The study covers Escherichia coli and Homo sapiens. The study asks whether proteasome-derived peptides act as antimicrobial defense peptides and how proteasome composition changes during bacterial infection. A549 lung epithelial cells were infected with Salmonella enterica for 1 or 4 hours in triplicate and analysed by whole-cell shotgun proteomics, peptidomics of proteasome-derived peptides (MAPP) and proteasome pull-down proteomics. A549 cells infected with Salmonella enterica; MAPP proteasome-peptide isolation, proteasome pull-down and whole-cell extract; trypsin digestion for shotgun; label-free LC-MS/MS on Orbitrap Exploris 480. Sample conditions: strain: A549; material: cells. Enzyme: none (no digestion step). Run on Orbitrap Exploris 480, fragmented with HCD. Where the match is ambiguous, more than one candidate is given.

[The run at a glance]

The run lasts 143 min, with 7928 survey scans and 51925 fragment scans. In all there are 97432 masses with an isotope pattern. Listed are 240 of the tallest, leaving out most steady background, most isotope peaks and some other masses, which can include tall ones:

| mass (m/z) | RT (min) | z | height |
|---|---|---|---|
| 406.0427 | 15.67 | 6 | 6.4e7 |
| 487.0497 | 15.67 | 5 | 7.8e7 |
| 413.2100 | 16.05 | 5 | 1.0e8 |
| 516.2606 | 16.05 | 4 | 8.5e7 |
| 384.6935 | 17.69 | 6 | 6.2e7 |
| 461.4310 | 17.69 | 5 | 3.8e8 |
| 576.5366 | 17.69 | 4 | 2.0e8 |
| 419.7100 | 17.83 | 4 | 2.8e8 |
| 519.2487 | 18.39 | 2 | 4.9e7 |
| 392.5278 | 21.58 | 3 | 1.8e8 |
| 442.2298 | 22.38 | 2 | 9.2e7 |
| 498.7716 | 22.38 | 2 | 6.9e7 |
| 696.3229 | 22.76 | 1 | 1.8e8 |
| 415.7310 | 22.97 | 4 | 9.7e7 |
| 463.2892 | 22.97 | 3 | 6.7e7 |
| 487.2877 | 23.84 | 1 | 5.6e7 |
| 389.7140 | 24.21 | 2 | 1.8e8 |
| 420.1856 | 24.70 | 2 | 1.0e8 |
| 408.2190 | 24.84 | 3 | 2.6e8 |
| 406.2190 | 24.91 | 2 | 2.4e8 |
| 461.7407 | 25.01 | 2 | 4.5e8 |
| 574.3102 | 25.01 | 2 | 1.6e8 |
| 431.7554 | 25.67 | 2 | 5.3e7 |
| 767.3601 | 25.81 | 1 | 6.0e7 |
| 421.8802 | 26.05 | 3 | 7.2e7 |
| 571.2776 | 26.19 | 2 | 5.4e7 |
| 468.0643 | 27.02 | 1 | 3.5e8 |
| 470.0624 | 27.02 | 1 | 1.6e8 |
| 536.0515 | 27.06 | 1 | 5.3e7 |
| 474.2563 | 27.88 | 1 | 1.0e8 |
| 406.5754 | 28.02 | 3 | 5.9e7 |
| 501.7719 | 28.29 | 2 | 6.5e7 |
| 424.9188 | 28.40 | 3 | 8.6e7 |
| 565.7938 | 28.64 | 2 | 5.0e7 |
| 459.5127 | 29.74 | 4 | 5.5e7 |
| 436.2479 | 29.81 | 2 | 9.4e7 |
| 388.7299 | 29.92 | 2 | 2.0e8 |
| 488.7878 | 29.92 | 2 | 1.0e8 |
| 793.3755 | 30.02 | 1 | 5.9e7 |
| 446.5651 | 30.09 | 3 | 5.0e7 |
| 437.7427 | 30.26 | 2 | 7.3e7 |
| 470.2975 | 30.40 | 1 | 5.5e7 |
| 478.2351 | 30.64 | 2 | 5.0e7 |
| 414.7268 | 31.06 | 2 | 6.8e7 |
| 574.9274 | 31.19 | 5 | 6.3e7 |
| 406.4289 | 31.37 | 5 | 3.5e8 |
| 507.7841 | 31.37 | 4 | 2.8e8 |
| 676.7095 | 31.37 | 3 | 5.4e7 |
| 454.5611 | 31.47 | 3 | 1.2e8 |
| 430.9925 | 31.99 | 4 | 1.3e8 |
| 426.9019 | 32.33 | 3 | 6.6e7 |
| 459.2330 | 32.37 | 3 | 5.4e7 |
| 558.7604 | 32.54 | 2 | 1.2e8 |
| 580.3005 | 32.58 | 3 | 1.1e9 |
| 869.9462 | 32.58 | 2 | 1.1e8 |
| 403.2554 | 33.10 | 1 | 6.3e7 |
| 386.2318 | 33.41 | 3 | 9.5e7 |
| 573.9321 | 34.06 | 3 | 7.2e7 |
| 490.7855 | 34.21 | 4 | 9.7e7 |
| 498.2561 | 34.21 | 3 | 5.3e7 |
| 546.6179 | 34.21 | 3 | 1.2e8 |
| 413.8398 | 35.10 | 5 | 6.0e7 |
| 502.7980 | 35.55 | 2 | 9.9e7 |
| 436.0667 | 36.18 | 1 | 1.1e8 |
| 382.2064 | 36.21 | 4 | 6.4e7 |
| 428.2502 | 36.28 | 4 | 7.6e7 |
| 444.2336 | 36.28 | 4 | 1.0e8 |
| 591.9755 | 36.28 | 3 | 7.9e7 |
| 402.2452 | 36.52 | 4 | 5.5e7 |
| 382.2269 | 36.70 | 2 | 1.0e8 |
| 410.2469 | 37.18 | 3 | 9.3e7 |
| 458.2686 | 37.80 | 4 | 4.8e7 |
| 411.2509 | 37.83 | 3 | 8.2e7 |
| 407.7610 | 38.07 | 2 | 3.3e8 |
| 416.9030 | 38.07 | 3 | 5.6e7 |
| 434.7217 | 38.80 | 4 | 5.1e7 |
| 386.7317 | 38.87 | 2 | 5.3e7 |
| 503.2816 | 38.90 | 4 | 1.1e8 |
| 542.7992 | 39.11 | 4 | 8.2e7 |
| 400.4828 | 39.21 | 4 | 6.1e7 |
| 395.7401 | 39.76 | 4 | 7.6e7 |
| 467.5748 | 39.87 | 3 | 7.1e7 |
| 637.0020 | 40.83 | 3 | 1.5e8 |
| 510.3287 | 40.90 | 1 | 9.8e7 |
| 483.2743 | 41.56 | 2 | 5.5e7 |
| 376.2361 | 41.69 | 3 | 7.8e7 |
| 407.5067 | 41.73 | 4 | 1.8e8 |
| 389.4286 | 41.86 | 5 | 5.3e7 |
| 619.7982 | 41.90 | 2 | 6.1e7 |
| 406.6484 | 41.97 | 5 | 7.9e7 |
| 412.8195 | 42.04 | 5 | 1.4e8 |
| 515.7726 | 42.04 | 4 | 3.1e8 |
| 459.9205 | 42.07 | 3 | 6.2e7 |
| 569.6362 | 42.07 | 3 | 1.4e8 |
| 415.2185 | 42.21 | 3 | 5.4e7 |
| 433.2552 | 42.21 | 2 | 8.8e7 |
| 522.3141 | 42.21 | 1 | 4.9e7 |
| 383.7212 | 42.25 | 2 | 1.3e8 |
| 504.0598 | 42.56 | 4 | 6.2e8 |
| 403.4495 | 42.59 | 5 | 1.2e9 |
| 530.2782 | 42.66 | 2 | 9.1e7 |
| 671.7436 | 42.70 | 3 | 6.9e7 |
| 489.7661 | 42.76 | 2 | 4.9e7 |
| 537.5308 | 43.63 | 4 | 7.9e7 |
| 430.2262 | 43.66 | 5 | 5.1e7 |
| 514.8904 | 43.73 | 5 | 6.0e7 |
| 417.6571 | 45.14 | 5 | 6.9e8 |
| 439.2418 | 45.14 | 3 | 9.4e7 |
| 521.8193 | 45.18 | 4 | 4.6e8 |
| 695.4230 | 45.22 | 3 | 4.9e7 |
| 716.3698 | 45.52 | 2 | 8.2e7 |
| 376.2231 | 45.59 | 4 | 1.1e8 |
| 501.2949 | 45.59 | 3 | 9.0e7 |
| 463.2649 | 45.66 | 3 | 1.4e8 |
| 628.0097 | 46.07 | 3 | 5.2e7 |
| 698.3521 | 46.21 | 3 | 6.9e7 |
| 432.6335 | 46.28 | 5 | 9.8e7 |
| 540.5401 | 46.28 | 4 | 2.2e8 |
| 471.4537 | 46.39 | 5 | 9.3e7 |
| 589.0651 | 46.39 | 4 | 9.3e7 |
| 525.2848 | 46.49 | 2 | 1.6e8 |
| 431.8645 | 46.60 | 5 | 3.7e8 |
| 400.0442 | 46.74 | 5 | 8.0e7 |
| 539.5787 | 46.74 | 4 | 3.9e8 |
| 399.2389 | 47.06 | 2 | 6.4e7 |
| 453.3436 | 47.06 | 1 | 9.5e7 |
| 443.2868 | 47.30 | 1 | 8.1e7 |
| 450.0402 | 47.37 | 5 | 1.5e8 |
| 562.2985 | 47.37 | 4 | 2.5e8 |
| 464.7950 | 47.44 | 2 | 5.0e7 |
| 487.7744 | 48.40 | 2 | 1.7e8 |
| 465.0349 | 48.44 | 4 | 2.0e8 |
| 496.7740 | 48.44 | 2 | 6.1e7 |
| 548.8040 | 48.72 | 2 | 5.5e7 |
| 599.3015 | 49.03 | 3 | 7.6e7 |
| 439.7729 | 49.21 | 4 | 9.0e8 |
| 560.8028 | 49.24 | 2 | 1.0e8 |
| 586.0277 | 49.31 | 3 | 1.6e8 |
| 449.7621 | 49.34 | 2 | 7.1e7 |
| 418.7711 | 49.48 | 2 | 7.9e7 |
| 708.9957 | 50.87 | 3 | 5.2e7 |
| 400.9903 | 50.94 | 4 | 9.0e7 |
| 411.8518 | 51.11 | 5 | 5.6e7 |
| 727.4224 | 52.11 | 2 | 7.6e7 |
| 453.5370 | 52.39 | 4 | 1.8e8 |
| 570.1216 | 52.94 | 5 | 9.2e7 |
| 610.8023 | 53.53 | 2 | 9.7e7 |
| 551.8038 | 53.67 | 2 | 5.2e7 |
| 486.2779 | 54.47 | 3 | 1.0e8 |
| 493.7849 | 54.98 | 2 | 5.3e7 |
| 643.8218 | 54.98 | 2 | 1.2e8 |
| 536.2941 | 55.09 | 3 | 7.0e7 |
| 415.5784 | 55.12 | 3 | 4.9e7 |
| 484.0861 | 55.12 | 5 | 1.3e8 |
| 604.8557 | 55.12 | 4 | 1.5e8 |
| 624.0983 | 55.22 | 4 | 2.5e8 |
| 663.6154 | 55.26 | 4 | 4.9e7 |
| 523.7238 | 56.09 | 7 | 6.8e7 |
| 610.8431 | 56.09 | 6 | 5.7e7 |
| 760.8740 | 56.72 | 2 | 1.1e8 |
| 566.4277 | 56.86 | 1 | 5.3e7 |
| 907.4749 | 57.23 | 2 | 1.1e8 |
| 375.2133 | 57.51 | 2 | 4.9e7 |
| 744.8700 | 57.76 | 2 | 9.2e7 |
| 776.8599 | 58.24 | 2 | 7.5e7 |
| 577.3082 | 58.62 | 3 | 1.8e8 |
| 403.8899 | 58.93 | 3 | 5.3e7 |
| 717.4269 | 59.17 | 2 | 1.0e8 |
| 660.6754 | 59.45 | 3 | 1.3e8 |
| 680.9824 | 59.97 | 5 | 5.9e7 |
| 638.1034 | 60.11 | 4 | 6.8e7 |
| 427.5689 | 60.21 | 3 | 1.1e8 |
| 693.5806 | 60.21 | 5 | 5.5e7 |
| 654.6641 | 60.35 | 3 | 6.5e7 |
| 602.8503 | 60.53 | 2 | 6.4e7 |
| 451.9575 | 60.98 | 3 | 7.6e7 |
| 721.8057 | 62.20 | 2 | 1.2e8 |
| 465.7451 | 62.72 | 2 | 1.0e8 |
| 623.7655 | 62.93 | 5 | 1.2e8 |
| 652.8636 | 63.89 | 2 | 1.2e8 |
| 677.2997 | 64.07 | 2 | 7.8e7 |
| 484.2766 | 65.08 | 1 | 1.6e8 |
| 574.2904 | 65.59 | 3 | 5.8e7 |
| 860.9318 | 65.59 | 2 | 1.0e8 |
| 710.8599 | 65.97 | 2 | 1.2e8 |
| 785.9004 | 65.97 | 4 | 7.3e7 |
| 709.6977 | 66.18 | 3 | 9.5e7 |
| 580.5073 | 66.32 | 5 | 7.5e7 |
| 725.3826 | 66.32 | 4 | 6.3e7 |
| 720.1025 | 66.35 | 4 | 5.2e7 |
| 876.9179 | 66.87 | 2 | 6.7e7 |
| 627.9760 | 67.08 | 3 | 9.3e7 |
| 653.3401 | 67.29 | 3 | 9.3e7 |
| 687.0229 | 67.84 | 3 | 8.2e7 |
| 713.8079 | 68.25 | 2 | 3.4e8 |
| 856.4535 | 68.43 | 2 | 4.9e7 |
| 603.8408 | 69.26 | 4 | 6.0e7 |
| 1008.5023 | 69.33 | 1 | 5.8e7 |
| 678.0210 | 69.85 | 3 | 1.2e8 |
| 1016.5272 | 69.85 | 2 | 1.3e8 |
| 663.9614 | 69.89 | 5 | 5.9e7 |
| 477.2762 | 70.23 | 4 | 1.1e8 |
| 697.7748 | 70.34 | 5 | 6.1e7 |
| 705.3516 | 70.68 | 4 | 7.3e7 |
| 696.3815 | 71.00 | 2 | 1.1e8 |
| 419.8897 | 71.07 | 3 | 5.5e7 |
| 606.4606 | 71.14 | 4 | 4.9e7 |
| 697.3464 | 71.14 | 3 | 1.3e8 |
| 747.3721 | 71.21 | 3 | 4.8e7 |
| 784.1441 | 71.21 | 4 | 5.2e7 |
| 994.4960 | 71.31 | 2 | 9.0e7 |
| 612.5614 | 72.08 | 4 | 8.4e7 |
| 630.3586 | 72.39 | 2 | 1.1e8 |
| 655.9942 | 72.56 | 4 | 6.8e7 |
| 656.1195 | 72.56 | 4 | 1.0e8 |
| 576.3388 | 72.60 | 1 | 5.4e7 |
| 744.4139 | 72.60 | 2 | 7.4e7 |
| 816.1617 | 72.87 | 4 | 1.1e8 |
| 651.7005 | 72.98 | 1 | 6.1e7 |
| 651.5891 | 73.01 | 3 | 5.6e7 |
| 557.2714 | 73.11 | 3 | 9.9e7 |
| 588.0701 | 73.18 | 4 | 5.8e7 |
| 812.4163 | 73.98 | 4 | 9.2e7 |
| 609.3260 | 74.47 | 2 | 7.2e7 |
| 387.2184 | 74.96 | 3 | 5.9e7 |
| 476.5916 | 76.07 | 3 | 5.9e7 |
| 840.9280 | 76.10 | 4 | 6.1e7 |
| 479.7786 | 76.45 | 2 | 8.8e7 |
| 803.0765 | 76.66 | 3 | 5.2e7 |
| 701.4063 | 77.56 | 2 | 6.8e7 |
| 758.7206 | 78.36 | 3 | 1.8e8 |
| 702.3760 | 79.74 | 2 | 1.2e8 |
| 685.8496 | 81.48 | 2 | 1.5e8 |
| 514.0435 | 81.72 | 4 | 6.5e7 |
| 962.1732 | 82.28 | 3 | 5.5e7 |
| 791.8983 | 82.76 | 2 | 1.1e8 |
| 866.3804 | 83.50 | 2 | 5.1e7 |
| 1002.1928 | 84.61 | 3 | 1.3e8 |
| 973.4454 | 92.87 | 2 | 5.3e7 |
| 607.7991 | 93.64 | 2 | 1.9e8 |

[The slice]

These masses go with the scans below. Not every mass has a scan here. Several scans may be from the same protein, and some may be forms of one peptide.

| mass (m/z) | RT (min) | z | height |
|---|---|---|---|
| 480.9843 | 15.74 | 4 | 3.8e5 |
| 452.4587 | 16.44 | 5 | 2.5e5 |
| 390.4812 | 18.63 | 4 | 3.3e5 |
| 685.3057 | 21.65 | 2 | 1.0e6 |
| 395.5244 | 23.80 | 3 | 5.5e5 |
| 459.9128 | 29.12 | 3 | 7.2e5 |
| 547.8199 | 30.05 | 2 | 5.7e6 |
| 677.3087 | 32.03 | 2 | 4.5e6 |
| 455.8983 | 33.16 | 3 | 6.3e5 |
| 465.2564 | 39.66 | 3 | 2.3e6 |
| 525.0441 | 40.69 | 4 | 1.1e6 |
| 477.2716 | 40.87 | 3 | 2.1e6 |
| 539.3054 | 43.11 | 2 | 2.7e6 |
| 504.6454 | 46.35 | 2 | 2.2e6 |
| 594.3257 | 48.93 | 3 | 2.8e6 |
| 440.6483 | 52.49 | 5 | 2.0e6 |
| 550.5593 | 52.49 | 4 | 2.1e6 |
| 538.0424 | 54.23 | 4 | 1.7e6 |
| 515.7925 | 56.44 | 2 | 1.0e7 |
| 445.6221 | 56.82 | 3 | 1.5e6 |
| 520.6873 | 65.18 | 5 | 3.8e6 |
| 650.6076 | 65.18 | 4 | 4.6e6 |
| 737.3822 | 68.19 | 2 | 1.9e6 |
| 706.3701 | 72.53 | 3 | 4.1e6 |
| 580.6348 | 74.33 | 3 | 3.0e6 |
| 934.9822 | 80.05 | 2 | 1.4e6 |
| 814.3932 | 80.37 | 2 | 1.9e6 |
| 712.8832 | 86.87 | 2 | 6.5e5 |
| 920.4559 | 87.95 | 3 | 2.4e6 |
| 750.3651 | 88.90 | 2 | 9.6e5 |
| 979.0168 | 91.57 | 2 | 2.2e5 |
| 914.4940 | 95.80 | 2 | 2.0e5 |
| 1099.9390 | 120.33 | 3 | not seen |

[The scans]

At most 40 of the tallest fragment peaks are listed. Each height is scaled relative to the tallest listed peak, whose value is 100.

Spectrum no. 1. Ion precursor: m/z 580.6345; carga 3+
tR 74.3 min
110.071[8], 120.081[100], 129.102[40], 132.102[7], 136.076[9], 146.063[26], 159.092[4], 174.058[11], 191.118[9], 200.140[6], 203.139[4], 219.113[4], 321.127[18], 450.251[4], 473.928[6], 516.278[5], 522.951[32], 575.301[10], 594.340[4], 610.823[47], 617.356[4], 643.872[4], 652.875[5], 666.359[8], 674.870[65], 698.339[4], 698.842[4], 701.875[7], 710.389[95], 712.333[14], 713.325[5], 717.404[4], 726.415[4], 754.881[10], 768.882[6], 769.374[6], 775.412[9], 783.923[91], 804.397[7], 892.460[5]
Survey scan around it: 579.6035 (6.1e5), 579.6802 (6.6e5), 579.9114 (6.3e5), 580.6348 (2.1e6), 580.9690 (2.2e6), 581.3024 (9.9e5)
Identified fragments: y(7) = 892.460; y(9) 2+ +TR = 575.301; y(10) 2+ +A = 610.823; y(11) 2+ +K = 674.870; y(11) 3+ = 450.251; y(12) 2+ +A = 710.389; y(12) 3+ = 473.928; y(13) 2+ +F = 783.923; y(13) 3+ = 522.951; b(1) +(ac)-M = 174.058; b(2) +F = 321.127; y(11)-NH3 2+ = 666.359; y(12)-NH3 2+ = 701.875; y(13)-NH3 2+ = 775.412; a(1) = 146.063; int. FA-CO = 191.118; int. AK = 200.140; int. FA = 219.113; imm(F) = 120.081
Best match: (ac)-MFAKATRNFLREVD
Assignment confidence: 90%
Next best: none close

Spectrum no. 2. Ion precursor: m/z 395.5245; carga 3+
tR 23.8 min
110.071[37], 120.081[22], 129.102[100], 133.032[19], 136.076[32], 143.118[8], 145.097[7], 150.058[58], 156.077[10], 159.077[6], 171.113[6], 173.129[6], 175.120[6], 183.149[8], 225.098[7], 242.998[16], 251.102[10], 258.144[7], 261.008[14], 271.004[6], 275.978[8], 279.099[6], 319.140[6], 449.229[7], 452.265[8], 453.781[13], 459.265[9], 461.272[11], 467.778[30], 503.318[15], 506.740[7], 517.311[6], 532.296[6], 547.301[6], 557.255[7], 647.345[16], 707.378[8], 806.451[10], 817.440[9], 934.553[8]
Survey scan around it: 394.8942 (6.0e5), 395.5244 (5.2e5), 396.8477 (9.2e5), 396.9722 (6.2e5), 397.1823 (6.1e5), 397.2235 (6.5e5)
Identified fragments: y(2) +HY = 319.140; y(5) +KVT = 647.345; y(7) 2+ +SY = 449.229; y(8) 2+ +D = 506.740; y(9) 2+ +T = 557.255; a(2) = 145.097; imm(H) = 110.071; imm(Y) = 136.076
Best match: ATDSYKVTHY
Assignment confidence: 99%
Next best: none close

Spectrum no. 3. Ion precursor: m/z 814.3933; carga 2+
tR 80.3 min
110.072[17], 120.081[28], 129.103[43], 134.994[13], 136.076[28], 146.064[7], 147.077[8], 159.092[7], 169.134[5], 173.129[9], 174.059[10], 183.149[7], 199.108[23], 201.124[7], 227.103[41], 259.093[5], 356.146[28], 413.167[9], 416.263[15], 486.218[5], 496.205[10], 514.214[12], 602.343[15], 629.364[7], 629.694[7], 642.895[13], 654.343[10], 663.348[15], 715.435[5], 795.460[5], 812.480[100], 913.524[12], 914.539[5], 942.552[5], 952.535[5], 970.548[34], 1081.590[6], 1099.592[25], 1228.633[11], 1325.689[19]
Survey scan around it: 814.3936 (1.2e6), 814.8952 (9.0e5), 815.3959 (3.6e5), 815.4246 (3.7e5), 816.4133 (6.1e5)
Identified fragments: y(1) +Q = 147.077; y(3) +RL = 416.263; y(4) +W = 602.343; y(6) +PL = 812.480; y(7) +T = 913.524; y(8) +G = 970.548; y(9) +E = 1099.592; y(10) +E = 1228.633; y(11) +P = 1325.689; y(11) 2+ = 663.348; b(1) +(ac)-M = 174.059; y(6)-NH3 = 795.460; y(8)-H2O = 952.535; y(9)-H2O = 1081.590; y(11)-H2O 2+ = 654.343; a(1) = 146.064; int. TP = 199.108; int. EP = 227.103; int. EE = 259.093; int. EPE = 356.146; int. PEEG = 413.167; int. PEEGT = 514.214; imm(W) = 159.092
Best match: (ac)-MEPEEGTPLWRLQ
Assignment confidence: 99%
Next best: none close

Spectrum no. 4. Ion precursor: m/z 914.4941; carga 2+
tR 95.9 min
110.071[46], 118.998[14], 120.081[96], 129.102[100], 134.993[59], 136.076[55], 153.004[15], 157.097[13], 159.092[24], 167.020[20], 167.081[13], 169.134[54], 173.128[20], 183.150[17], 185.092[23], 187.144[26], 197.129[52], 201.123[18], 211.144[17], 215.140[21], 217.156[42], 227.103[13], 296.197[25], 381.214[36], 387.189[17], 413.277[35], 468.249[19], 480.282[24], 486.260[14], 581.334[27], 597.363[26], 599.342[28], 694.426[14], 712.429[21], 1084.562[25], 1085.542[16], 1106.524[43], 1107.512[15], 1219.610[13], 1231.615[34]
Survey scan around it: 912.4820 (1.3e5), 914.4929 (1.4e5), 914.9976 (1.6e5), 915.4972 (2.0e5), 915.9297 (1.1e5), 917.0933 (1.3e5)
Identified fragments: y(2) +VV = 217.156; y(4) +PV = 413.277; y(6) +PS = 597.363; b(2) +TL = 215.140; b(4) +GD = 387.189; b(5) +V = 486.260; b(6) +L = 599.342; b(7) +I = 712.429; b(10) +EDQ = 1084.562; b(11) +F = 1231.615; b(2)-H2O = 197.129; b(5)-H2O = 468.249; b(6)-H2O = 581.334; a(2) = 187.144; int. PS-CO = 157.097; int. PS-H2O = 167.081; int. PS = 185.092; int. PVV = 296.197; int. PSPV = 381.214; int. PSPVV = 480.282; imm(F) = 120.081
Best match: TLGDVLIEDQFPSPVVV
Assignment confidence: 99%
Next best: none close

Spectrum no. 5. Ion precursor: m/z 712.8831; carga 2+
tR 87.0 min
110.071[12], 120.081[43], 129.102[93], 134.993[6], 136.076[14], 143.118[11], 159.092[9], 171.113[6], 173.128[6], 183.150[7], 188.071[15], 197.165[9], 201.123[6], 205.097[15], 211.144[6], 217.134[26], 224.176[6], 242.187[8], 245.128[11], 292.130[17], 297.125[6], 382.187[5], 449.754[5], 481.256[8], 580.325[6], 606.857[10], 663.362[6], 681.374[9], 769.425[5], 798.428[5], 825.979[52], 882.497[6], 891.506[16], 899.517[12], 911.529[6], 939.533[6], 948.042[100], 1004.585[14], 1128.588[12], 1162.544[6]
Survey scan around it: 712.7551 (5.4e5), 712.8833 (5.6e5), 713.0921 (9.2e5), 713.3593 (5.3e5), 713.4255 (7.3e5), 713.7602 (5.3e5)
Identified fragments: y(1) +W = 205.097; y(2) +S = 292.130; b(2) +PF = 245.128; b(3) +H = 382.187; b(4) +V = 481.256; b(5) +V = 580.325; b(6) +T = 681.374; b(8) +PL = 891.506; b(9) +L = 1004.585; b(6)-H2O = 663.362; a(2) = 217.134; imm(H) = 110.071; imm(F) = 120.081; imm(W) = 159.092
Best match: PFHVVTPLLESW
Assignment confidence: 99%
Next best: none close

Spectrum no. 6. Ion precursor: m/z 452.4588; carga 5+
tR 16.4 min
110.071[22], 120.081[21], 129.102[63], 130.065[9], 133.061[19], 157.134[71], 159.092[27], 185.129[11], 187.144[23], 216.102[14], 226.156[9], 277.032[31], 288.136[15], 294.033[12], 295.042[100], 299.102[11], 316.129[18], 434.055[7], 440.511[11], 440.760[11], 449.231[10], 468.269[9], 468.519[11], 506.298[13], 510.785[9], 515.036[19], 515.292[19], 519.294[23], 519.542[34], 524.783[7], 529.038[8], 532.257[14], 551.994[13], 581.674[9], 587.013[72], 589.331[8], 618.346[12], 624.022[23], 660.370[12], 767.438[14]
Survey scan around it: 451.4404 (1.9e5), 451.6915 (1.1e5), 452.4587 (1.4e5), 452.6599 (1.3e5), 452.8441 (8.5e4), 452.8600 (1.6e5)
Identified fragments: y(5) = 506.298; y(15) 2+ = 767.438; y(17) 3+ +PK = 587.013; b(2) +AL = 185.129; a(2) = 157.134; imm(W) = 159.092
Best match: ALWEPKSKNASKVANKGKSKS
Assignment confidence: 60%
Next best: none close

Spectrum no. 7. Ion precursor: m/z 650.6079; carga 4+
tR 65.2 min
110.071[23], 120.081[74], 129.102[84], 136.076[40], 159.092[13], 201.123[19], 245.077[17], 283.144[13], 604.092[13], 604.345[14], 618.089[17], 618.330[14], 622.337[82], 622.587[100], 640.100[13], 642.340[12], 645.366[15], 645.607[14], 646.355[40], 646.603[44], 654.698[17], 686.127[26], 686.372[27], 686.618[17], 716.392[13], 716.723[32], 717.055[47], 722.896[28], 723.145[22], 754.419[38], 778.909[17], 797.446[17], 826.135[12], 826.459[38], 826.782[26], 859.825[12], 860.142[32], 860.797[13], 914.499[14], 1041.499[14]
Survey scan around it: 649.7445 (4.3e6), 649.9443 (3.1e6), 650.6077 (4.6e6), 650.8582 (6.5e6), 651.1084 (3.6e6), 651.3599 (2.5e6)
Identified fragments: y(19) 4+ = 604.092; b(13) 2+ = 778.909; parent-NH3 4+ = 646.355; y(19) 4+ isotope = 604.345; parent-NH3 4+ isotope = 646.603
Best match: GETLRRTKEEINELNRMIQRL
Assignment confidence: 60%
Next best: none close

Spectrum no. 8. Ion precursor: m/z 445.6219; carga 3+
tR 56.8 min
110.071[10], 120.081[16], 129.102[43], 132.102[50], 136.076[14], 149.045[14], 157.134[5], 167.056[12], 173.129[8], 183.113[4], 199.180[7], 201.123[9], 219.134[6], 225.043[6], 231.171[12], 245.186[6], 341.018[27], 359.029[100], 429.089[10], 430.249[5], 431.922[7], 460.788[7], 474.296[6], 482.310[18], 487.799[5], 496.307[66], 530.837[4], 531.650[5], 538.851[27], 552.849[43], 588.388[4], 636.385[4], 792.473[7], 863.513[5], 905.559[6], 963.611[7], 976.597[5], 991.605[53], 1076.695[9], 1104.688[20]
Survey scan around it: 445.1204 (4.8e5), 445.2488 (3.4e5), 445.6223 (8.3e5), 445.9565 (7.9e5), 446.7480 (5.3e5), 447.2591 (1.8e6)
Identified fragments: y(1) +L = 132.102; y(2) +V = 231.171; b(9) 2+ = 460.788; b(10) +A = 991.605; b(10) 2+ = 496.307; b(11) +L = 1104.688; b(11) 2+ = 552.849; y(9)-H2O = 905.559; b(2)-NH3 = 183.113; a(10) = 963.611; a(11) = 1076.695
Best match: KAVLRTPPGALVL
Assignment confidence: 90%
Next best: none close

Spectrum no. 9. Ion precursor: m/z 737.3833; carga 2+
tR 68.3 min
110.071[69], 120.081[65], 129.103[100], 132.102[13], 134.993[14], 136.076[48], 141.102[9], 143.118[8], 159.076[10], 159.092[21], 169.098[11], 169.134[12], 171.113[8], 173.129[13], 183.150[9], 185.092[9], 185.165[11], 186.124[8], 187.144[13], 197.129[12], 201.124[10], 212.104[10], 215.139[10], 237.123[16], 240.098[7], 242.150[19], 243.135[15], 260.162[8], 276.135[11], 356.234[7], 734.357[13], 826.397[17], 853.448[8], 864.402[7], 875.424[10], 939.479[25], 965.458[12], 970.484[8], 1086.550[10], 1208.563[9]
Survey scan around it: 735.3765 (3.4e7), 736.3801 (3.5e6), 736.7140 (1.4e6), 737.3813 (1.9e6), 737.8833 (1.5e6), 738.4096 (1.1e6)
Identified fragments: y(1) +L = 132.102; y(2) +Q = 260.162; b(3) +KNL = 356.234; b(7) = 826.397; b(8) +I = 939.479; b(9) +F = 1086.550; y(2)-H2O = 242.150; y(2)-NH3 = 243.135; imm(F) = 120.081
Best match: KNLPDEEIFQQL
Assignment confidence: 99%
Next best: none close

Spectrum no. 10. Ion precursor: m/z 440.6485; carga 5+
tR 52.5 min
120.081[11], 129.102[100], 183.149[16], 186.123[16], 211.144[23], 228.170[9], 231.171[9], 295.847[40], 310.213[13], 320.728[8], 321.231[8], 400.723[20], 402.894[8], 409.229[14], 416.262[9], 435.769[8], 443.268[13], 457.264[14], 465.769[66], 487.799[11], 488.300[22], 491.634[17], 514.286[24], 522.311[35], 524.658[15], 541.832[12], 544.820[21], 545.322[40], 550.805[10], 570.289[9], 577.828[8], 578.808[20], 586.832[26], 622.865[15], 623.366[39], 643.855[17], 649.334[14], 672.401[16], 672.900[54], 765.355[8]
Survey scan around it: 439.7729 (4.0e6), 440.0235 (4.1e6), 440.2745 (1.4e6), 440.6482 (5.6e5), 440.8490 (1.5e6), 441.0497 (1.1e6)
Identified fragments: y(3) +QRL = 416.262; y(7) 2+ = 465.769; y(8) 2+ +L = 522.311; y(9) 2+ +E = 586.832; y(10) 2+ +N = 643.855; b(6) 2+ = 400.723; b(7) 2+ +I = 457.264; b(8) 2+ +N = 514.286; b(9) 2+ +E = 578.808; y(9)-H2O 2+ = 577.828; b(9)-NH3 2+ = 570.289
Best match: RRTKEEINELNRMIQRL
Assignment confidence: 90%
Next best: none close

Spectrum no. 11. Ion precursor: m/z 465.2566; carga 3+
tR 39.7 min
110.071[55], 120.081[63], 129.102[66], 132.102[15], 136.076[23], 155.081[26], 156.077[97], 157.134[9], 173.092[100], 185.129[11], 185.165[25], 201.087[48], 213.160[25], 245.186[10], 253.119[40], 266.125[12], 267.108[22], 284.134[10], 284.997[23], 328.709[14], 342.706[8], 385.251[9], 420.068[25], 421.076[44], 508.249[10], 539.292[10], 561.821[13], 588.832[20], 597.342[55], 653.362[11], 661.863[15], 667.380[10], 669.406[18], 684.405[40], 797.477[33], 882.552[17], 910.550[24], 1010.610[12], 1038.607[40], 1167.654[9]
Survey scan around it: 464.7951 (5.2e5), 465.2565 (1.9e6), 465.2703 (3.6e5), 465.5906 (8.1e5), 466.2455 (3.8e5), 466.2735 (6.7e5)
Identified fragments: y(1) +H = 156.077; y(2) +Q = 284.134; y(9) 2+ = 561.821; y(10) 2+ +A = 597.342; y(11) 2+ +E = 661.863; b(2) +AE = 201.087; y(2)-H2O = 266.125; y(2)-NH3 = 267.108; y(4)-NH3 = 508.249; y(10)-NH3 2+ = 588.832; a(2) = 173.092; int. AL-CO = 157.134; int. AL = 185.129; imm(H) = 110.071
Best match: AEALRSLQQLQH
Assignment confidence: 90%
Next best: none close

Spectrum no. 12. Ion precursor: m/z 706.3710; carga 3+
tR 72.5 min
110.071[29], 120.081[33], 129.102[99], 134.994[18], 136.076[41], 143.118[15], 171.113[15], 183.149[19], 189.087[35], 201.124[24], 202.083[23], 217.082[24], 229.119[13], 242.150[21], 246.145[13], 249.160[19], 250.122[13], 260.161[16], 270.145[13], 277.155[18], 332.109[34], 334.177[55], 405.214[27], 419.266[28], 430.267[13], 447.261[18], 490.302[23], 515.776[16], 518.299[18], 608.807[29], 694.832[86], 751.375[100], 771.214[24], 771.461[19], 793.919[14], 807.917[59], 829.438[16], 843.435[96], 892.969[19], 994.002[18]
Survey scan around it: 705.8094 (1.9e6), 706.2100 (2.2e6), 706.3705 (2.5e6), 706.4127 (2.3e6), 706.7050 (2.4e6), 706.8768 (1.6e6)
Identified fragments: y(2) +NL = 246.145; b(8) 2+ = 515.776; b(10) 2+ +AD = 608.807; b(12) 2+ +GD = 694.832; b(13) 2+ +L = 751.375; b(14) 2+ +I = 807.917; b(15) 2+ +A = 843.435; b(16) 2+ +V = 892.969; y(2)-NH3 = 229.119; imm(F) = 120.081
Best match: RNFLREVDADGDLIAVSNL
Assignment confidence: 99%
Next best: none close

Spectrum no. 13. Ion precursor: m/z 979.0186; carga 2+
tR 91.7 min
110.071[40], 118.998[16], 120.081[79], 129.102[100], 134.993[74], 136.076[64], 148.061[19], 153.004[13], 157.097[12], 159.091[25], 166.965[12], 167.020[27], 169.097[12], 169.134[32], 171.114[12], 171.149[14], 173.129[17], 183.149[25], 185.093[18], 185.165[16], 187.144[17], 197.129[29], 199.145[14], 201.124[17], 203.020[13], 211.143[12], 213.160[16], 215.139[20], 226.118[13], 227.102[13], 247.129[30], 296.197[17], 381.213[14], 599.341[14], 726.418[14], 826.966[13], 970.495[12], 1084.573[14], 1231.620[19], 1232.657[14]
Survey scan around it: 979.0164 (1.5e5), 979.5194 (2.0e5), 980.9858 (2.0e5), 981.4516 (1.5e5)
Relative to scan 4, this peptide measures about 129.05 Da heavier. Recurring here: that scan's b(2), b(6) and b(11).
Identified fragments: y(1) +E = 148.061; y(2) +V = 247.129; b(2) +TL = 215.139; b(6) = 599.341; b(11) = 1231.620; b(2)-H2O = 197.129; a(2) = 187.144; parent-NH3 2+ = 970.495; int. PVV = 296.197; int. PSPV = 381.213; imm(F) = 120.081
Best match: TLGDVLIEDQFPSPVVVE
Assignment confidence: 75%
Next best: none close

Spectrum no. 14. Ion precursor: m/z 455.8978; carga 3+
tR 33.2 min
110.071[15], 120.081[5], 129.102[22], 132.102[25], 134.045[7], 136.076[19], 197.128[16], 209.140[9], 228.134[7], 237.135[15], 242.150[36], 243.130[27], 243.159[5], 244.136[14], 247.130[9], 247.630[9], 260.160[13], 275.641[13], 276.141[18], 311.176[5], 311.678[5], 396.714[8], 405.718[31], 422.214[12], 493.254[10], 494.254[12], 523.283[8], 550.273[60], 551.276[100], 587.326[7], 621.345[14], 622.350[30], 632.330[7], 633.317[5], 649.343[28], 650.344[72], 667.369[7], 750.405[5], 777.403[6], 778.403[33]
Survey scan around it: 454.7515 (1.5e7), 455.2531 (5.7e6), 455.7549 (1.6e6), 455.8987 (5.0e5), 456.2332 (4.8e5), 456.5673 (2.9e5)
Identified fragments: y(1) +L = 132.102; y(2) +Q = 260.160; y(4) +FS = 494.254; y(5) +G = 551.276; y(2)-H2O = 242.150; y(2)-NH3 = 243.130; imm(F) = 120.081
Best match: KAVNGNSSGGFSQL
Assignment confidence: 80%
Next best: none close

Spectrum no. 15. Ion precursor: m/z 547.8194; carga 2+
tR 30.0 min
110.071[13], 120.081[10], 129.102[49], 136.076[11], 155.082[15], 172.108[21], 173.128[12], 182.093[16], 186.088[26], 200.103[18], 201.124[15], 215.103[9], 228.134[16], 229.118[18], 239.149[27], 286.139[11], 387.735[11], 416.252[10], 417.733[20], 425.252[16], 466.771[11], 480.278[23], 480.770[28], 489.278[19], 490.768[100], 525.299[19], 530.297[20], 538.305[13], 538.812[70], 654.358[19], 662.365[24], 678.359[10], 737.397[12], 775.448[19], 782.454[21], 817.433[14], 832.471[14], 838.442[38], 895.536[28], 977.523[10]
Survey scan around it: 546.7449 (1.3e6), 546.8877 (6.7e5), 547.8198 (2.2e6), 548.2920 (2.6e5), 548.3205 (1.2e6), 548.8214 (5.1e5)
Identified fragments: y(4) = 416.252; y(6) +TH = 654.358; y(7) +K = 782.454; y(8) +L = 895.536; b(2) +QA = 200.103; b(8) 2+ = 425.252; b(9) 2+ +Q = 489.278; y(2)-H2O = 228.134; y(2)-NH3 = 229.118; y(3)-NH3 = 286.139; b(2)-H2O = 182.093; b(5)-NH3 = 525.299; b(6)-NH3 = 662.365; b(7)-NH3 = 775.448; b(7)-H2O 2+ = 387.735; b(8)-NH3 = 832.471; b(9)-H2O 2+ = 480.278; b(9)-NH3 2+ = 480.770; a(2) = 172.108; parent-H2O 2+ = 538.812; int. GQ = 186.088; imm(H) = 110.071
Best match: QALKTHLGQV
Assignment confidence: 99%
Next best: none close

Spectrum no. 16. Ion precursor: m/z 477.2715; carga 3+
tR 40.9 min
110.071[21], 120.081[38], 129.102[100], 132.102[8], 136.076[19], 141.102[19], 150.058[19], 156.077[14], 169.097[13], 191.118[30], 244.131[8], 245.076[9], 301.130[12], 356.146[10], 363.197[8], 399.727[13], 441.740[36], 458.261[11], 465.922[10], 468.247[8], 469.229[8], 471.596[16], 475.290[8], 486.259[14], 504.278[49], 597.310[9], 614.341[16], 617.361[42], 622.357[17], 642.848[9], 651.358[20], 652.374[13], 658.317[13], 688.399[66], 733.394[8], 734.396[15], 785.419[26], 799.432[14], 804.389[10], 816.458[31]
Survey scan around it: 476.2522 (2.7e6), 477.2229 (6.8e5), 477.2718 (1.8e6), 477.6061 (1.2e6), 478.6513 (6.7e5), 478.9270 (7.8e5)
Identified fragments: y(1) +I = 132.102; y(4) +SRE = 504.278; y(5) +L = 617.361; y(6) +A = 688.399; y(7) +Q = 816.458; y(11) 2+ = 651.358; b(2) +KD = 244.131; b(4) +EI = 486.259; y(7)-NH3 = 799.432; y(7)-H2O 2+ = 399.727; y(11)-NH3 2+ = 642.848; b(3)-NH3 = 356.146; b(4)-H2O = 468.247; b(4)-NH3 = 469.229; b(6)-NH3 2+ = 363.197; a(4) = 458.261; parent-NH3 3+ = 471.596; int. DE = 245.076
Best match: KDEIKQALSREI
Assignment confidence: 99%
Next best: none close

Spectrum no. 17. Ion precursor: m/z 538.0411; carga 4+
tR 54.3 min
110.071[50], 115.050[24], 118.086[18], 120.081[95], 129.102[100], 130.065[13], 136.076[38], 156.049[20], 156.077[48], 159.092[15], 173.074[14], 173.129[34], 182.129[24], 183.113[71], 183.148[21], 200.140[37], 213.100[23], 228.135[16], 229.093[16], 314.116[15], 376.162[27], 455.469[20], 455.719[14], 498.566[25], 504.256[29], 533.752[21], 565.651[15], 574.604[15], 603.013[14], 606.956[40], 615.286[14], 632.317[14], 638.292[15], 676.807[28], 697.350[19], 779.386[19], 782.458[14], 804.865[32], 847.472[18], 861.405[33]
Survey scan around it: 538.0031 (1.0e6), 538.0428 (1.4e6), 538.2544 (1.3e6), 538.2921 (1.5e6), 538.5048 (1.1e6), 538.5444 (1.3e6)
Identified fragments: y(1) +V = 118.086; y(7) = 782.458; y(15) 2+ = 847.472; y(16) 3+ +I = 603.013; b(2) +GG = 115.050; b(3) +N = 229.093; imm(H) = 110.071
Best match: GGNNINSRELQALKTHLGQV
Assignment confidence: 90%
Next best: none close
Probable co-eluting peptide: QVCPLDNREWEFQKYGH (4+, m/z 538.00): y(1) = 156.077; y(2) = 213.100; b(2) = 228.135; y(3) = 376.162; y(4) = 504.256; y(5) = 632.317; y(6) = 779.386

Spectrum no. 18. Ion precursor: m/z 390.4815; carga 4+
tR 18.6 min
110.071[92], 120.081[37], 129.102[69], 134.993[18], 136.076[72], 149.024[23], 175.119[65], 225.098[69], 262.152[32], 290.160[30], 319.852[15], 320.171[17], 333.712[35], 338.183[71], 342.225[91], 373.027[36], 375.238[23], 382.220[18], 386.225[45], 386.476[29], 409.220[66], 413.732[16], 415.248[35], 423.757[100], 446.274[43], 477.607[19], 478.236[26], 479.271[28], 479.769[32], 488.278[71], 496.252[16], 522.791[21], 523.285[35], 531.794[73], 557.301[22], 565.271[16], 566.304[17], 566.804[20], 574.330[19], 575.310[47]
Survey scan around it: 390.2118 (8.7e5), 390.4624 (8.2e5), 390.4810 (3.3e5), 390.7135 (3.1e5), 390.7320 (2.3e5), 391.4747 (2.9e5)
Identified fragments: y(1) +R = 175.119; y(2) +S = 262.152; y(3) +L = 375.238; y(4) +A = 446.274; y(5) +Q = 574.330; y(12) 3+ = 477.607; y(5)-NH3 = 557.301; parent-NH3 4+ = 386.225; parent-NH3 4+ isotope = 386.476
Best match: KSRKDEIKQALSR
Assignment confidence: 99%
Next best: none close

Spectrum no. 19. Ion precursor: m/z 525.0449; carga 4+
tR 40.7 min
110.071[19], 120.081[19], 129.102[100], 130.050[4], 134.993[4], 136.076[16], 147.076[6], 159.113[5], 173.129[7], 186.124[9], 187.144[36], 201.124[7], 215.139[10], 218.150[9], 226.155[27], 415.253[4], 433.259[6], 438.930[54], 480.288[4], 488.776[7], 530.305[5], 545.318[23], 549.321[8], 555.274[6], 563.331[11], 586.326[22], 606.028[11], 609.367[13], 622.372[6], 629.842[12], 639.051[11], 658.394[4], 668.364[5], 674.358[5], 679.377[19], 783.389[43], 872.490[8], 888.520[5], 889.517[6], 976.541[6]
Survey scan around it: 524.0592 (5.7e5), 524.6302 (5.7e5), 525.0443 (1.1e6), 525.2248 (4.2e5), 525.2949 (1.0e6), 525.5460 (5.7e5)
Identified fragments: y(2) +KA = 218.150; y(3) 2+ +V = 159.113; y(8) = 889.517; y(9) +S = 976.541; y(9) 2+ = 488.776; y(10) 2+ +L = 545.318; y(11) 2+ +K = 609.367; y(12) 3+ +P = 438.930; b(1) +(ac)-S = 130.050; b(5) = 555.274; b(6) +I = 668.364; b(7) +D = 783.389; y(2)-NH3 = 201.124; y(8)-NH3 = 872.490
Best match: (ac)-SEPKAIDPKLSTTDRVVKA
Assignment confidence: 99%
Next best: none close

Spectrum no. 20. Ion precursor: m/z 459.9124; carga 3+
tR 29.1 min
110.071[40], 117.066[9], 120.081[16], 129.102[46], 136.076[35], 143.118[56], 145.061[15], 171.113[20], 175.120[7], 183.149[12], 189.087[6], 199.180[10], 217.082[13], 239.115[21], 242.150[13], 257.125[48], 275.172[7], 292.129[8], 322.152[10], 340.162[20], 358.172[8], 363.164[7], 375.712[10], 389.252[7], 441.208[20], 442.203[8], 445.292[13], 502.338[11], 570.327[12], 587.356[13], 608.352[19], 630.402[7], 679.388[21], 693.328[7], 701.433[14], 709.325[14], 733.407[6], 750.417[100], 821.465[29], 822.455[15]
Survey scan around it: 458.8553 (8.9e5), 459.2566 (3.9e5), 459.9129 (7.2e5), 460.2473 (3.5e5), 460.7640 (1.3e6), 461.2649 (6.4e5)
Identified fragments: y(4) = 445.292; y(5) +Y = 608.352; y(6) +A = 679.388; y(7) +A = 750.417; y(7) 2+ = 375.712; y(8) +A = 821.465; b(2) +SG = 145.061; y(1)-H2O = 129.102; y(7)-NH3 = 733.407; a(2) = 117.066; int. AGI = 242.150; imm(Y) = 136.076
Best match: SGGNAGIAAAYAARK
Assignment confidence: 90%
Next best: none close

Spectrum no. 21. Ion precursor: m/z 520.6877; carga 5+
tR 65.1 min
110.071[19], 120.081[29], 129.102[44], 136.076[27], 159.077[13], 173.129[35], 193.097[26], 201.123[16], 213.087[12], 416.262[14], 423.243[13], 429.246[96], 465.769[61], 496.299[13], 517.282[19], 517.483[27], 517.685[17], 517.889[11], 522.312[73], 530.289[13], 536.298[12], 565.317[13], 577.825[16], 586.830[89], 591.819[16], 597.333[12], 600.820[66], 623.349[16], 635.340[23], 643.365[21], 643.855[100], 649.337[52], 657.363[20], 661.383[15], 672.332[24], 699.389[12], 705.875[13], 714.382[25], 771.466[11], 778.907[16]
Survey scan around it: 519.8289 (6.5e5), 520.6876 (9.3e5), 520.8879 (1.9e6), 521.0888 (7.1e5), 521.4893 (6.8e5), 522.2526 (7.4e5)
Compared with scan 10, the neutral mass is about 400.20 Da heavier. Recurring here: scan 10's y(3), y(7) 2+, y(8) 2+, y(9) 2+ and y(10) 2+. Shifted by that mass, divided by the ion's charge: scan 10's b(6) 2+ to 600.820 (b(10) 2+ here), b(7) 2+ to 657.363 (b(11) 2+ here), b(8) 2+ to 714.382 (b(12) 2+ here), b(9) 2+ to 778.907 (b(13) 2+ here).
Identified fragments: y(3) +QRL = 416.262; y(7) 2+ = 465.769; y(8) 2+ +L = 522.312; y(9) 2+ +E = 586.830; y(10) 2+ +N = 643.855; b(9) 2+ = 536.298; b(10) 2+ +E = 600.820; b(11) 2+ +I = 657.363; b(12) 2+ +N = 714.382; b(13) 2+ +E = 778.907; y(5)-NH3 = 643.365; y(9)-H2O 2+ = 577.825; y(10)-NH3 2+ = 635.340; b(10)-H2O 2+ = 591.819; b(12)-NH3 2+ = 705.875; a(2) = 159.077; parent-NH3 5+ = 517.282; parent-NH3 5+ isotope = 517.483; parent-NH3 5+ 2nd isotope = 517.685; parent-NH3 5+ 3rd isotope = 517.889
Best match: GETLRRTKEEINELNRMIQRL
Assignment confidence: 90%
Next best: none close

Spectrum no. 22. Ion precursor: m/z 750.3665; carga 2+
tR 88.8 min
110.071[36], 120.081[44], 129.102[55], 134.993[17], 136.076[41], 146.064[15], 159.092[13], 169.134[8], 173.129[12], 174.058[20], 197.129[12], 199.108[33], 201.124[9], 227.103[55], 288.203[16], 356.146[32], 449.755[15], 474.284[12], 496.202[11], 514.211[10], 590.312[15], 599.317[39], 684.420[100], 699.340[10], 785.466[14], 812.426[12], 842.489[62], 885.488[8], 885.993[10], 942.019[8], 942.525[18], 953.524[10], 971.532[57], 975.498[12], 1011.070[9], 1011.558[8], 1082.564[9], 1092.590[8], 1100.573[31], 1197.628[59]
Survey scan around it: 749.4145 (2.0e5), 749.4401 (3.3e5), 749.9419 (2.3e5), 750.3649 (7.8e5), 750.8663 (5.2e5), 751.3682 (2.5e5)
Relative to scan 3, this peptide measures about 128.05 Da lighter. The peaks in common include that scan's b(1). Moved by the same mass: scan 3's y(3) to 288.203 (y(2) here), y(4) to 474.284 (y(3) here), y(6) to 684.420 (y(5) here), y(7) to 785.466 (y(6) here), y(8) to 842.489 (y(7) here).
Identified fragments: y(2) +RL = 288.203; y(3) +W = 474.284; y(5) +PL = 684.420; y(6) +T = 785.466; y(7) +G = 842.489; y(8) +E = 971.532; y(9) +E = 1100.573; y(10) +P = 1197.628; y(10) 2+ = 599.317; b(1) +(ac)-M = 174.058; y(8)-H2O = 953.524; y(9)-H2O = 1082.564; y(10)-H2O 2+ = 590.312; a(1) = 146.064; int. TP = 199.108; int. EP = 227.103; int. EPE = 356.146; int. PEEGT = 514.211; imm(W) = 159.092
Best match: (ac)-MEPEEGTPLWRL
Assignment confidence: 99%
Next best: none close

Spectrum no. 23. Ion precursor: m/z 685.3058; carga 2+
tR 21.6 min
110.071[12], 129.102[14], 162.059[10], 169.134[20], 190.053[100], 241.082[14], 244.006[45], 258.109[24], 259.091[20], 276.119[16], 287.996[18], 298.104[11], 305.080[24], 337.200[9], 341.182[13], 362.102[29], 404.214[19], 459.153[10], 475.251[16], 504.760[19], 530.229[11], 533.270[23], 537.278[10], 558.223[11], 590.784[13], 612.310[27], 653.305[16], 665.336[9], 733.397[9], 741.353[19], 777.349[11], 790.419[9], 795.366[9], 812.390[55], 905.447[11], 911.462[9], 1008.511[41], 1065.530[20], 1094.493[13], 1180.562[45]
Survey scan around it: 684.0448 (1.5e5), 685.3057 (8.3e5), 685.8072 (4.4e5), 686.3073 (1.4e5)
Identified fragments: y(2) +QE = 276.119; y(3) +K = 404.214; y(4) +A = 475.251; y(5) +H = 612.310; y(6) +E = 741.353; y(7) +A = 812.390; y(8) +V = 911.462; y(9) +P = 1008.511; y(9) 2+ = 504.760; y(10) +G = 1065.530; y(10) 2+ = 533.270; y(11) +D = 1180.562; y(11) 2+ = 590.784; b(1) +(ac)-M(ox) = 190.053; b(2) +D = 305.080; b(3) +G = 362.102; b(4) +P = 459.153; b(5) +V = 558.223; b(10) = 1094.493; y(2)-H2O = 258.109; y(2)-NH3 = 259.091; y(7)-NH3 = 795.366; b(2)-CH4SO = 241.082; b(3)-CH4SO = 298.104; a(1) = 162.059; a(5) = 530.229; parent-CH4SO 2+ = 653.305; int. HAK = 337.200; imm(H) = 110.071
Best match: (ac)-M(ox)DGPVAEHAKQE
Assignment confidence: 99%
Next best: none close

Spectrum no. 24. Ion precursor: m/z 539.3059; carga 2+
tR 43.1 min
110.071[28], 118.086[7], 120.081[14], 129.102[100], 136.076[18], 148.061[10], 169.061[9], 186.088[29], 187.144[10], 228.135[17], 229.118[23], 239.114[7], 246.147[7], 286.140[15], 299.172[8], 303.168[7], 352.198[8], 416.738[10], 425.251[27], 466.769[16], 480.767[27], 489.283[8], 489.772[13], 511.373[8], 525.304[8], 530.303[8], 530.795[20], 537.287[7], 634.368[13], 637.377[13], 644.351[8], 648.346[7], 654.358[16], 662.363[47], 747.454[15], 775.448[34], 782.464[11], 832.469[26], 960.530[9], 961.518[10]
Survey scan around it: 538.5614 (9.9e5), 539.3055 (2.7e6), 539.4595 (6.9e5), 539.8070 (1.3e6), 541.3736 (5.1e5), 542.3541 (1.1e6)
Compared with scan 15, the neutral mass is about 17.03 Da lighter. The peaks in common include that scan's y(6). Moved by the same mass, divided by the ion's charge: scan 15's b(8) 2+ to 416.738, b(9) 2+ to 480.767.
Identified fragments: y(1) +V = 118.086; y(2) +Q = 246.147; y(3) +G = 303.168; y(6) +THL = 654.358; b(5) = 525.304; b(6) +H = 662.363; b(7) +L = 775.448; b(8) +G = 832.469; b(8) 2+ = 416.738; b(9) +Q = 960.530; b(9) 2+ = 480.767; y(2)-H2O = 228.135; y(2)-NH3 = 229.118; y(3)-NH3 = 286.140; b(6)-H2O = 644.351; a(6) = 634.368; a(7) = 747.454; parent-H2O 2+ = 530.303; parent-NH3 2+ = 530.795; int. GQ = 186.088; int. TH = 239.114; int. LGQ = 299.172; int. THL = 352.198; imm(H) = 110.071
Best match: (pyro)-QALKTHLGQV
Assignment confidence: 99%
Next best: none close

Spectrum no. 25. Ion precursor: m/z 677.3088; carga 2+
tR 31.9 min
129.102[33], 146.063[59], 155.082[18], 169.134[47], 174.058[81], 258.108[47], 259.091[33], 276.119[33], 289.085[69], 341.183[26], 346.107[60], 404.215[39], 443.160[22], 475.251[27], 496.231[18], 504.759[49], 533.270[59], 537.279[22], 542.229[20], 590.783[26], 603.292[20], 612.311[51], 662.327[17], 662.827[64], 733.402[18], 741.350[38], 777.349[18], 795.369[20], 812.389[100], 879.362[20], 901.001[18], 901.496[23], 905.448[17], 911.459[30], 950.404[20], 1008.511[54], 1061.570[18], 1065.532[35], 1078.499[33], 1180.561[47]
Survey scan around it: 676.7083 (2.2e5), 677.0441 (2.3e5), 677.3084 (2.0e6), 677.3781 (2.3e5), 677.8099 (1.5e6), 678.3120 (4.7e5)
Compared with scan 23, this peptide measures about 15.99 Da lighter. The peaks in common include that scan's y(7), y(8), y(9), y(9) 2+, y(10), y(10) 2+, y(11) and y(11) 2+. Shifted by that mass: that scan's b(1) to 174.058, b(2) to 289.085, b(3) to 346.107, b(4) to 443.160, b(5) to 542.229.
Identified fragments: y(2) +QE = 276.119; y(3) +K = 404.215; y(4) +A = 475.251; y(5) +H = 612.311; y(6) +E = 741.350; y(7) +A = 812.389; y(8) +V = 911.459; y(9) +P = 1008.511; y(9) 2+ = 504.759; y(10) +G = 1065.532; y(10) 2+ = 533.270; y(11) +D = 1180.561; y(11) 2+ = 590.783; b(1) +(ac)-M = 174.058; b(2) +D = 289.085; b(3) +G = 346.107; b(4) +P = 443.160; b(5) +V = 542.229; b(8) +AEH = 879.362; b(9) +A = 950.404; b(10) +K = 1078.499; y(2)-H2O = 258.108; y(2)-NH3 = 259.091; y(7)-NH3 = 795.369; a(1) = 146.063; int. GP = 155.082
Best match: (ac)-MDGPVAEHAKQE
Assignment confidence: 99%
Next best: none close

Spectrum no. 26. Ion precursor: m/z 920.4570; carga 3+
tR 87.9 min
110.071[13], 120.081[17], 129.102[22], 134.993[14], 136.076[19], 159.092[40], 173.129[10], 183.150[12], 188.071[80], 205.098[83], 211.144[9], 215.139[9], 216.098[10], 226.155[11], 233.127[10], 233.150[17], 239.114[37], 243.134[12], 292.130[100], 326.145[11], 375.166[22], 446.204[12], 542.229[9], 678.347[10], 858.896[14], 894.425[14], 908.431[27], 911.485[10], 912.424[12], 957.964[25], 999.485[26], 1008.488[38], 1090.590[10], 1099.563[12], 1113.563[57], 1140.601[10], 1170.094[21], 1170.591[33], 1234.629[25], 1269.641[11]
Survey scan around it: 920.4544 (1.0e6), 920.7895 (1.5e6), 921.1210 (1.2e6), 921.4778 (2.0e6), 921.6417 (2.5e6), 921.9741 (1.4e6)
Identified fragments: y(1) +W = 205.098; y(2) +S = 292.130; b(5) = 542.229; b(15) 2+ = 858.896; b(16) 2+ +V = 908.431; b(17) 2+ +V = 957.964; b(18) 2+ +T = 1008.488; b(20) 2+ +PL = 1113.563; b(21) 2+ +L = 1170.094; b(22) 2+ +E = 1234.629; b(18)-H2O 2+ = 999.485; int. PL-CO = 183.150; int. PL = 211.144; int. LE-CO = 215.139; int. LE = 243.134; imm(H) = 110.071; imm(F) = 120.081; imm(W) = 159.092; b(21) 2+ isotope = 1170.591
Best match: (ac)-MDGPVAEHAKQEPFHVVTPLLESW
Assignment confidence: 90%
Next best: none close

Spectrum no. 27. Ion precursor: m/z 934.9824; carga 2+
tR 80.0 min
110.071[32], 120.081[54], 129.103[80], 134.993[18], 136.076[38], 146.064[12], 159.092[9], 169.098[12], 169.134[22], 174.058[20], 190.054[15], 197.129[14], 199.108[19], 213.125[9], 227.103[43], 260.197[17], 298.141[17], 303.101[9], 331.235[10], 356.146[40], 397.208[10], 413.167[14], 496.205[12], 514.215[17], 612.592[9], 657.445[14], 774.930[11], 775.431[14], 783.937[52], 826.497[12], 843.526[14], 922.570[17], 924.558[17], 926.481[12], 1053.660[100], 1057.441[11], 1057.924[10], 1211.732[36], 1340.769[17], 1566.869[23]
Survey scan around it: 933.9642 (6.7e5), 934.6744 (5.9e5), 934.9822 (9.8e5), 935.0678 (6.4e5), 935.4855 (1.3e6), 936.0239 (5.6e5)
Compared with scan 3, this peptide measures about 241.18 Da heavier. Shared peaks include that scan's b(1). Moved by the same mass: that scan's y(3) to 657.445 (y(5) here), y(4) to 843.526 (y(6) here), y(6) to 1053.660 (y(8) here), y(8) to 1211.732 (y(10) here), y(9) to 1340.769 (y(11) here).
Identified fragments: y(2) +KL = 260.197; y(5) +RLQ = 657.445; y(6) +W = 843.526; y(8) +PL = 1053.660; y(10) +GT = 1211.732; y(11) +E = 1340.769; y(13) +PE = 1566.869; y(13) 2+ = 783.937; b(1) +(ac)-M = 174.058; b(2) +E = 303.101; y(6)-NH3 = 826.497; y(13)-H2O 2+ = 774.930; y(13)-NH3 2+ = 775.431; a(1) = 146.064; parent-NH3 2+ = 926.481; int. TP = 199.108; int. EP = 227.103; int. EPE = 356.146; int. PEEG = 413.167; int. PEEGT = 514.215; imm(W) = 159.092
Best match: (ac)-MEPEEGTPLWRLQKL
Assignment confidence: 99%
Next best: none close

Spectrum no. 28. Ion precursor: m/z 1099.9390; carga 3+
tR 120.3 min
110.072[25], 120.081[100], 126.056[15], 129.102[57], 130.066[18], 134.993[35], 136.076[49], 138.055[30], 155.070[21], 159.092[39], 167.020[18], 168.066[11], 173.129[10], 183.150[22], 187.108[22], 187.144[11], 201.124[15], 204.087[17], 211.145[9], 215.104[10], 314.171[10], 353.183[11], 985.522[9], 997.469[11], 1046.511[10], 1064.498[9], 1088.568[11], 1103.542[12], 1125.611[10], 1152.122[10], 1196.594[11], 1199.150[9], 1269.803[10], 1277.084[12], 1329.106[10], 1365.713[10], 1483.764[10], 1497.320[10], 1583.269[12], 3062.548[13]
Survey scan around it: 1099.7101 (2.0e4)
Identified fragments: none
Best match: unidentified

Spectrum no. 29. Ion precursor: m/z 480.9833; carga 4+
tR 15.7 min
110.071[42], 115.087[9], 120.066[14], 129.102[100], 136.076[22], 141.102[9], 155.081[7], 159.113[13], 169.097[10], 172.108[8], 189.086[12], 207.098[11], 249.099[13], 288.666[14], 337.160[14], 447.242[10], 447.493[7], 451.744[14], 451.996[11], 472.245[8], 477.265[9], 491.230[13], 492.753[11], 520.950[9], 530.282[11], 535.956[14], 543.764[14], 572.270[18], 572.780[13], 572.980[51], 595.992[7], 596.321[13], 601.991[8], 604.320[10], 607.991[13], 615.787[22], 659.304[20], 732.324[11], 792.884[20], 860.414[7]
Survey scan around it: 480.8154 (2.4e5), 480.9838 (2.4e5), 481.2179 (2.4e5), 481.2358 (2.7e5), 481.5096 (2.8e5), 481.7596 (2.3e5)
Identified fragments: y(6) = 732.324; y(7) +K = 860.414; y(9) 2+ +PE = 543.764; y(10) 2+ +G = 572.270; y(11) 2+ +S = 615.787; y(12) 2+ +S = 659.304; y(15) 2+ +PGL = 792.884; b(3) +AQH = 337.160; b(5) +PG = 491.230; b(6) +L = 604.320; a(2) = 172.108; imm(H) = 110.071
Best match: AQHPGLSSGPEKERQNEG
Assignment confidence: 90%
Next best: none close

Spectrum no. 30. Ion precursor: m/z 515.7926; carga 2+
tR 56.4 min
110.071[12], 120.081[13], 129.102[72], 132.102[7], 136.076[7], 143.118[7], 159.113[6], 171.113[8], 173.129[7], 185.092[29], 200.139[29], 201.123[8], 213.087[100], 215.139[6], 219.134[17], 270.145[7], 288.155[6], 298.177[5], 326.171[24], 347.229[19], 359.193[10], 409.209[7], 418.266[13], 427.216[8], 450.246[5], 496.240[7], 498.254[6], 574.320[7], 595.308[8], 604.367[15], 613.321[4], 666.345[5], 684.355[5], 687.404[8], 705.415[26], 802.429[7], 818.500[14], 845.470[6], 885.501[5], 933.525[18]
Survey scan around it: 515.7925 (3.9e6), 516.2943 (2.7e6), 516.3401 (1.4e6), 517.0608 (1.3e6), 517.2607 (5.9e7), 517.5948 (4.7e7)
Identified fragments: y(1) +L = 132.102; y(2) +S = 219.134; y(3) +K = 347.229; y(4) +A = 418.266; y(6) +SV = 604.367; y(7) +T = 705.415; y(8) +I = 818.500; y(9) +D = 933.525; b(2) +PD = 213.087; b(3) +I = 326.171; b(4) +T = 427.216; b(6) +SV = 613.321; b(7) +A = 684.355; b(9) 2+ +KS = 450.246; y(2)-H2O = 201.123; y(7)-H2O = 687.404; b(4)-H2O = 409.209; b(5)-H2O = 496.240; b(6)-H2O = 595.308; b(7)-H2O = 666.345; a(2) = 185.092; a(3) = 298.177; int. VA-CO = 143.118; int. VA = 171.113; int. AK = 200.139; int. IT = 215.139; int. TSV-H2O = 270.145; int. TSV = 288.155; int. TSVA = 359.193
Best match: PDITSVAKSL
Assignment confidence: 99%
Next best: none close

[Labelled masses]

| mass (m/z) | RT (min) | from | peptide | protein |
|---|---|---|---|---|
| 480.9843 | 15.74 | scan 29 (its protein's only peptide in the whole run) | AQHPGLSSGPEKERQNEG | MRM1 (rests on one peptide) |
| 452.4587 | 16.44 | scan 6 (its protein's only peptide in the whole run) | ALWEPKSKNASKVANKGKSKS (uncertain) | C1D, if the peptide is right (rests on one peptide) |
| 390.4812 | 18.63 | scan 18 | KSRKDEIKQALSR | COMMD8 |
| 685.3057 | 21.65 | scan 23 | (ac)-M(ox)DGPVAEHAKQE | SDSL |
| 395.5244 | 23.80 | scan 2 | ATDSYKVTHY | NAMPT |
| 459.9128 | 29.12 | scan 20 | SGGNAGIAAAYAARK | SDSL |
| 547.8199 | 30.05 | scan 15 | QALKTHLGQV | SDSL |
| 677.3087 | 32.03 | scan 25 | (ac)-MDGPVAEHAKQE | SDSL |
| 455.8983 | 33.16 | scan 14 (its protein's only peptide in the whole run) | KAVNGNSSGGFSQL (uncertain) | Uncharacterized protein (A0AAN1E2D3), if the peptide is right (rests on one peptide) |
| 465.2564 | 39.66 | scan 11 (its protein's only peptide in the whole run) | AEALRSLQQLQH | ZNRD2 (rests on one peptide) |
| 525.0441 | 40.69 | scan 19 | (ac)-SEPKAIDPKLSTTDRVVKA | PPP3CA |
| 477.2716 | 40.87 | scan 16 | KDEIKQALSREI | COMMD8 |
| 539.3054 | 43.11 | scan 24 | (pyro)-QALKTHLGQV | SDSL |
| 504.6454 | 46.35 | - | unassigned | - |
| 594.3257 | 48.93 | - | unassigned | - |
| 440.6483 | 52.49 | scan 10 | RRTKEEINELNRMIQRL | KRT83 (or a close relative), a contaminant |
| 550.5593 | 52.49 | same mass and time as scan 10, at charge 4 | RRTKEEINELNRMIQRL | KRT83 (or a close relative), a contaminant |
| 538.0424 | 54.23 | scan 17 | GGNNINSRELQALKTHLGQV | SDSL |
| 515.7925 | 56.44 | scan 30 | PDITSVAKSL | SDSL |
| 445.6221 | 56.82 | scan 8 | KAVLRTPPGALVL | SDSL |
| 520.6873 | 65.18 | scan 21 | GETLRRTKEEINELNRMIQRL | KRT83 (or a close relative), a contaminant |
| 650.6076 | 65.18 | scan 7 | GETLRRTKEEINELNRMIQRL (uncertain) | KRT83 (or a close relative), a contaminant, if the peptide is right |
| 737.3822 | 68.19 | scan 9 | KNLPDEEIFQQL | COMMD8 |
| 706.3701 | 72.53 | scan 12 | RNFLREVDADGDLIAVSNL | GSDME |
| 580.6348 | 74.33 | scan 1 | (ac)-MFAKATRNFLREVD | GSDME |
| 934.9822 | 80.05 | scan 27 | (ac)-MEPEEGTPLWRLQKL | COMMD8 |
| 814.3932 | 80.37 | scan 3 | (ac)-MEPEEGTPLWRLQ | COMMD8 |
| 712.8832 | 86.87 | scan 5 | PFHVVTPLLESW | SDSL |
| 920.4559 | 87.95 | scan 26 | (ac)-MDGPVAEHAKQEPFHVVTPLLESW | SDSL |
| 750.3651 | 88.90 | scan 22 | (ac)-MEPEEGTPLWRL | COMMD8 |
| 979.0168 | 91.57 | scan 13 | TLGDVLIEDQFPSPVVVE (uncertain) | GSDME, if the peptide is right |
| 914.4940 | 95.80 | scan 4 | TLGDVLIEDQFPSPVVV | GSDME |
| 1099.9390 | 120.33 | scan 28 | unassigned | - |

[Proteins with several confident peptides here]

- Scans 1, 4 and 12: 3 peptides of Gasdermin-E (GSDME, O60443). These scans cover residues 1-25 and 57-73 of its 496 residues. Scan 13 may belong here too.
- Scans 3, 9, 16, 18, 22 and 27: 6 peptides of COMM domain-containing protein 8 (COMMD8, Q9NX08). These scans cover residues 1-15, 68-79 and 95-109 of its 183 residues.
- Scans 5, 8, 15, 17, 20, 23, 24, 25, 26 and 30: 8 peptides of Serine dehydratase-like (SDSL, Q96GA7). These scans cover residues 1-24, 71-85, 159-171, 220-229 and 310-329 of its 329 residues.
- Scans 10 and 21: 2 peptides of Keratin, type II cuticular Hb3 (KRT83, P78385), a common contaminant. These scans cover residues 317-337 of its 493 residues. Each could also come from a close relative. Scan 7 may belong here too.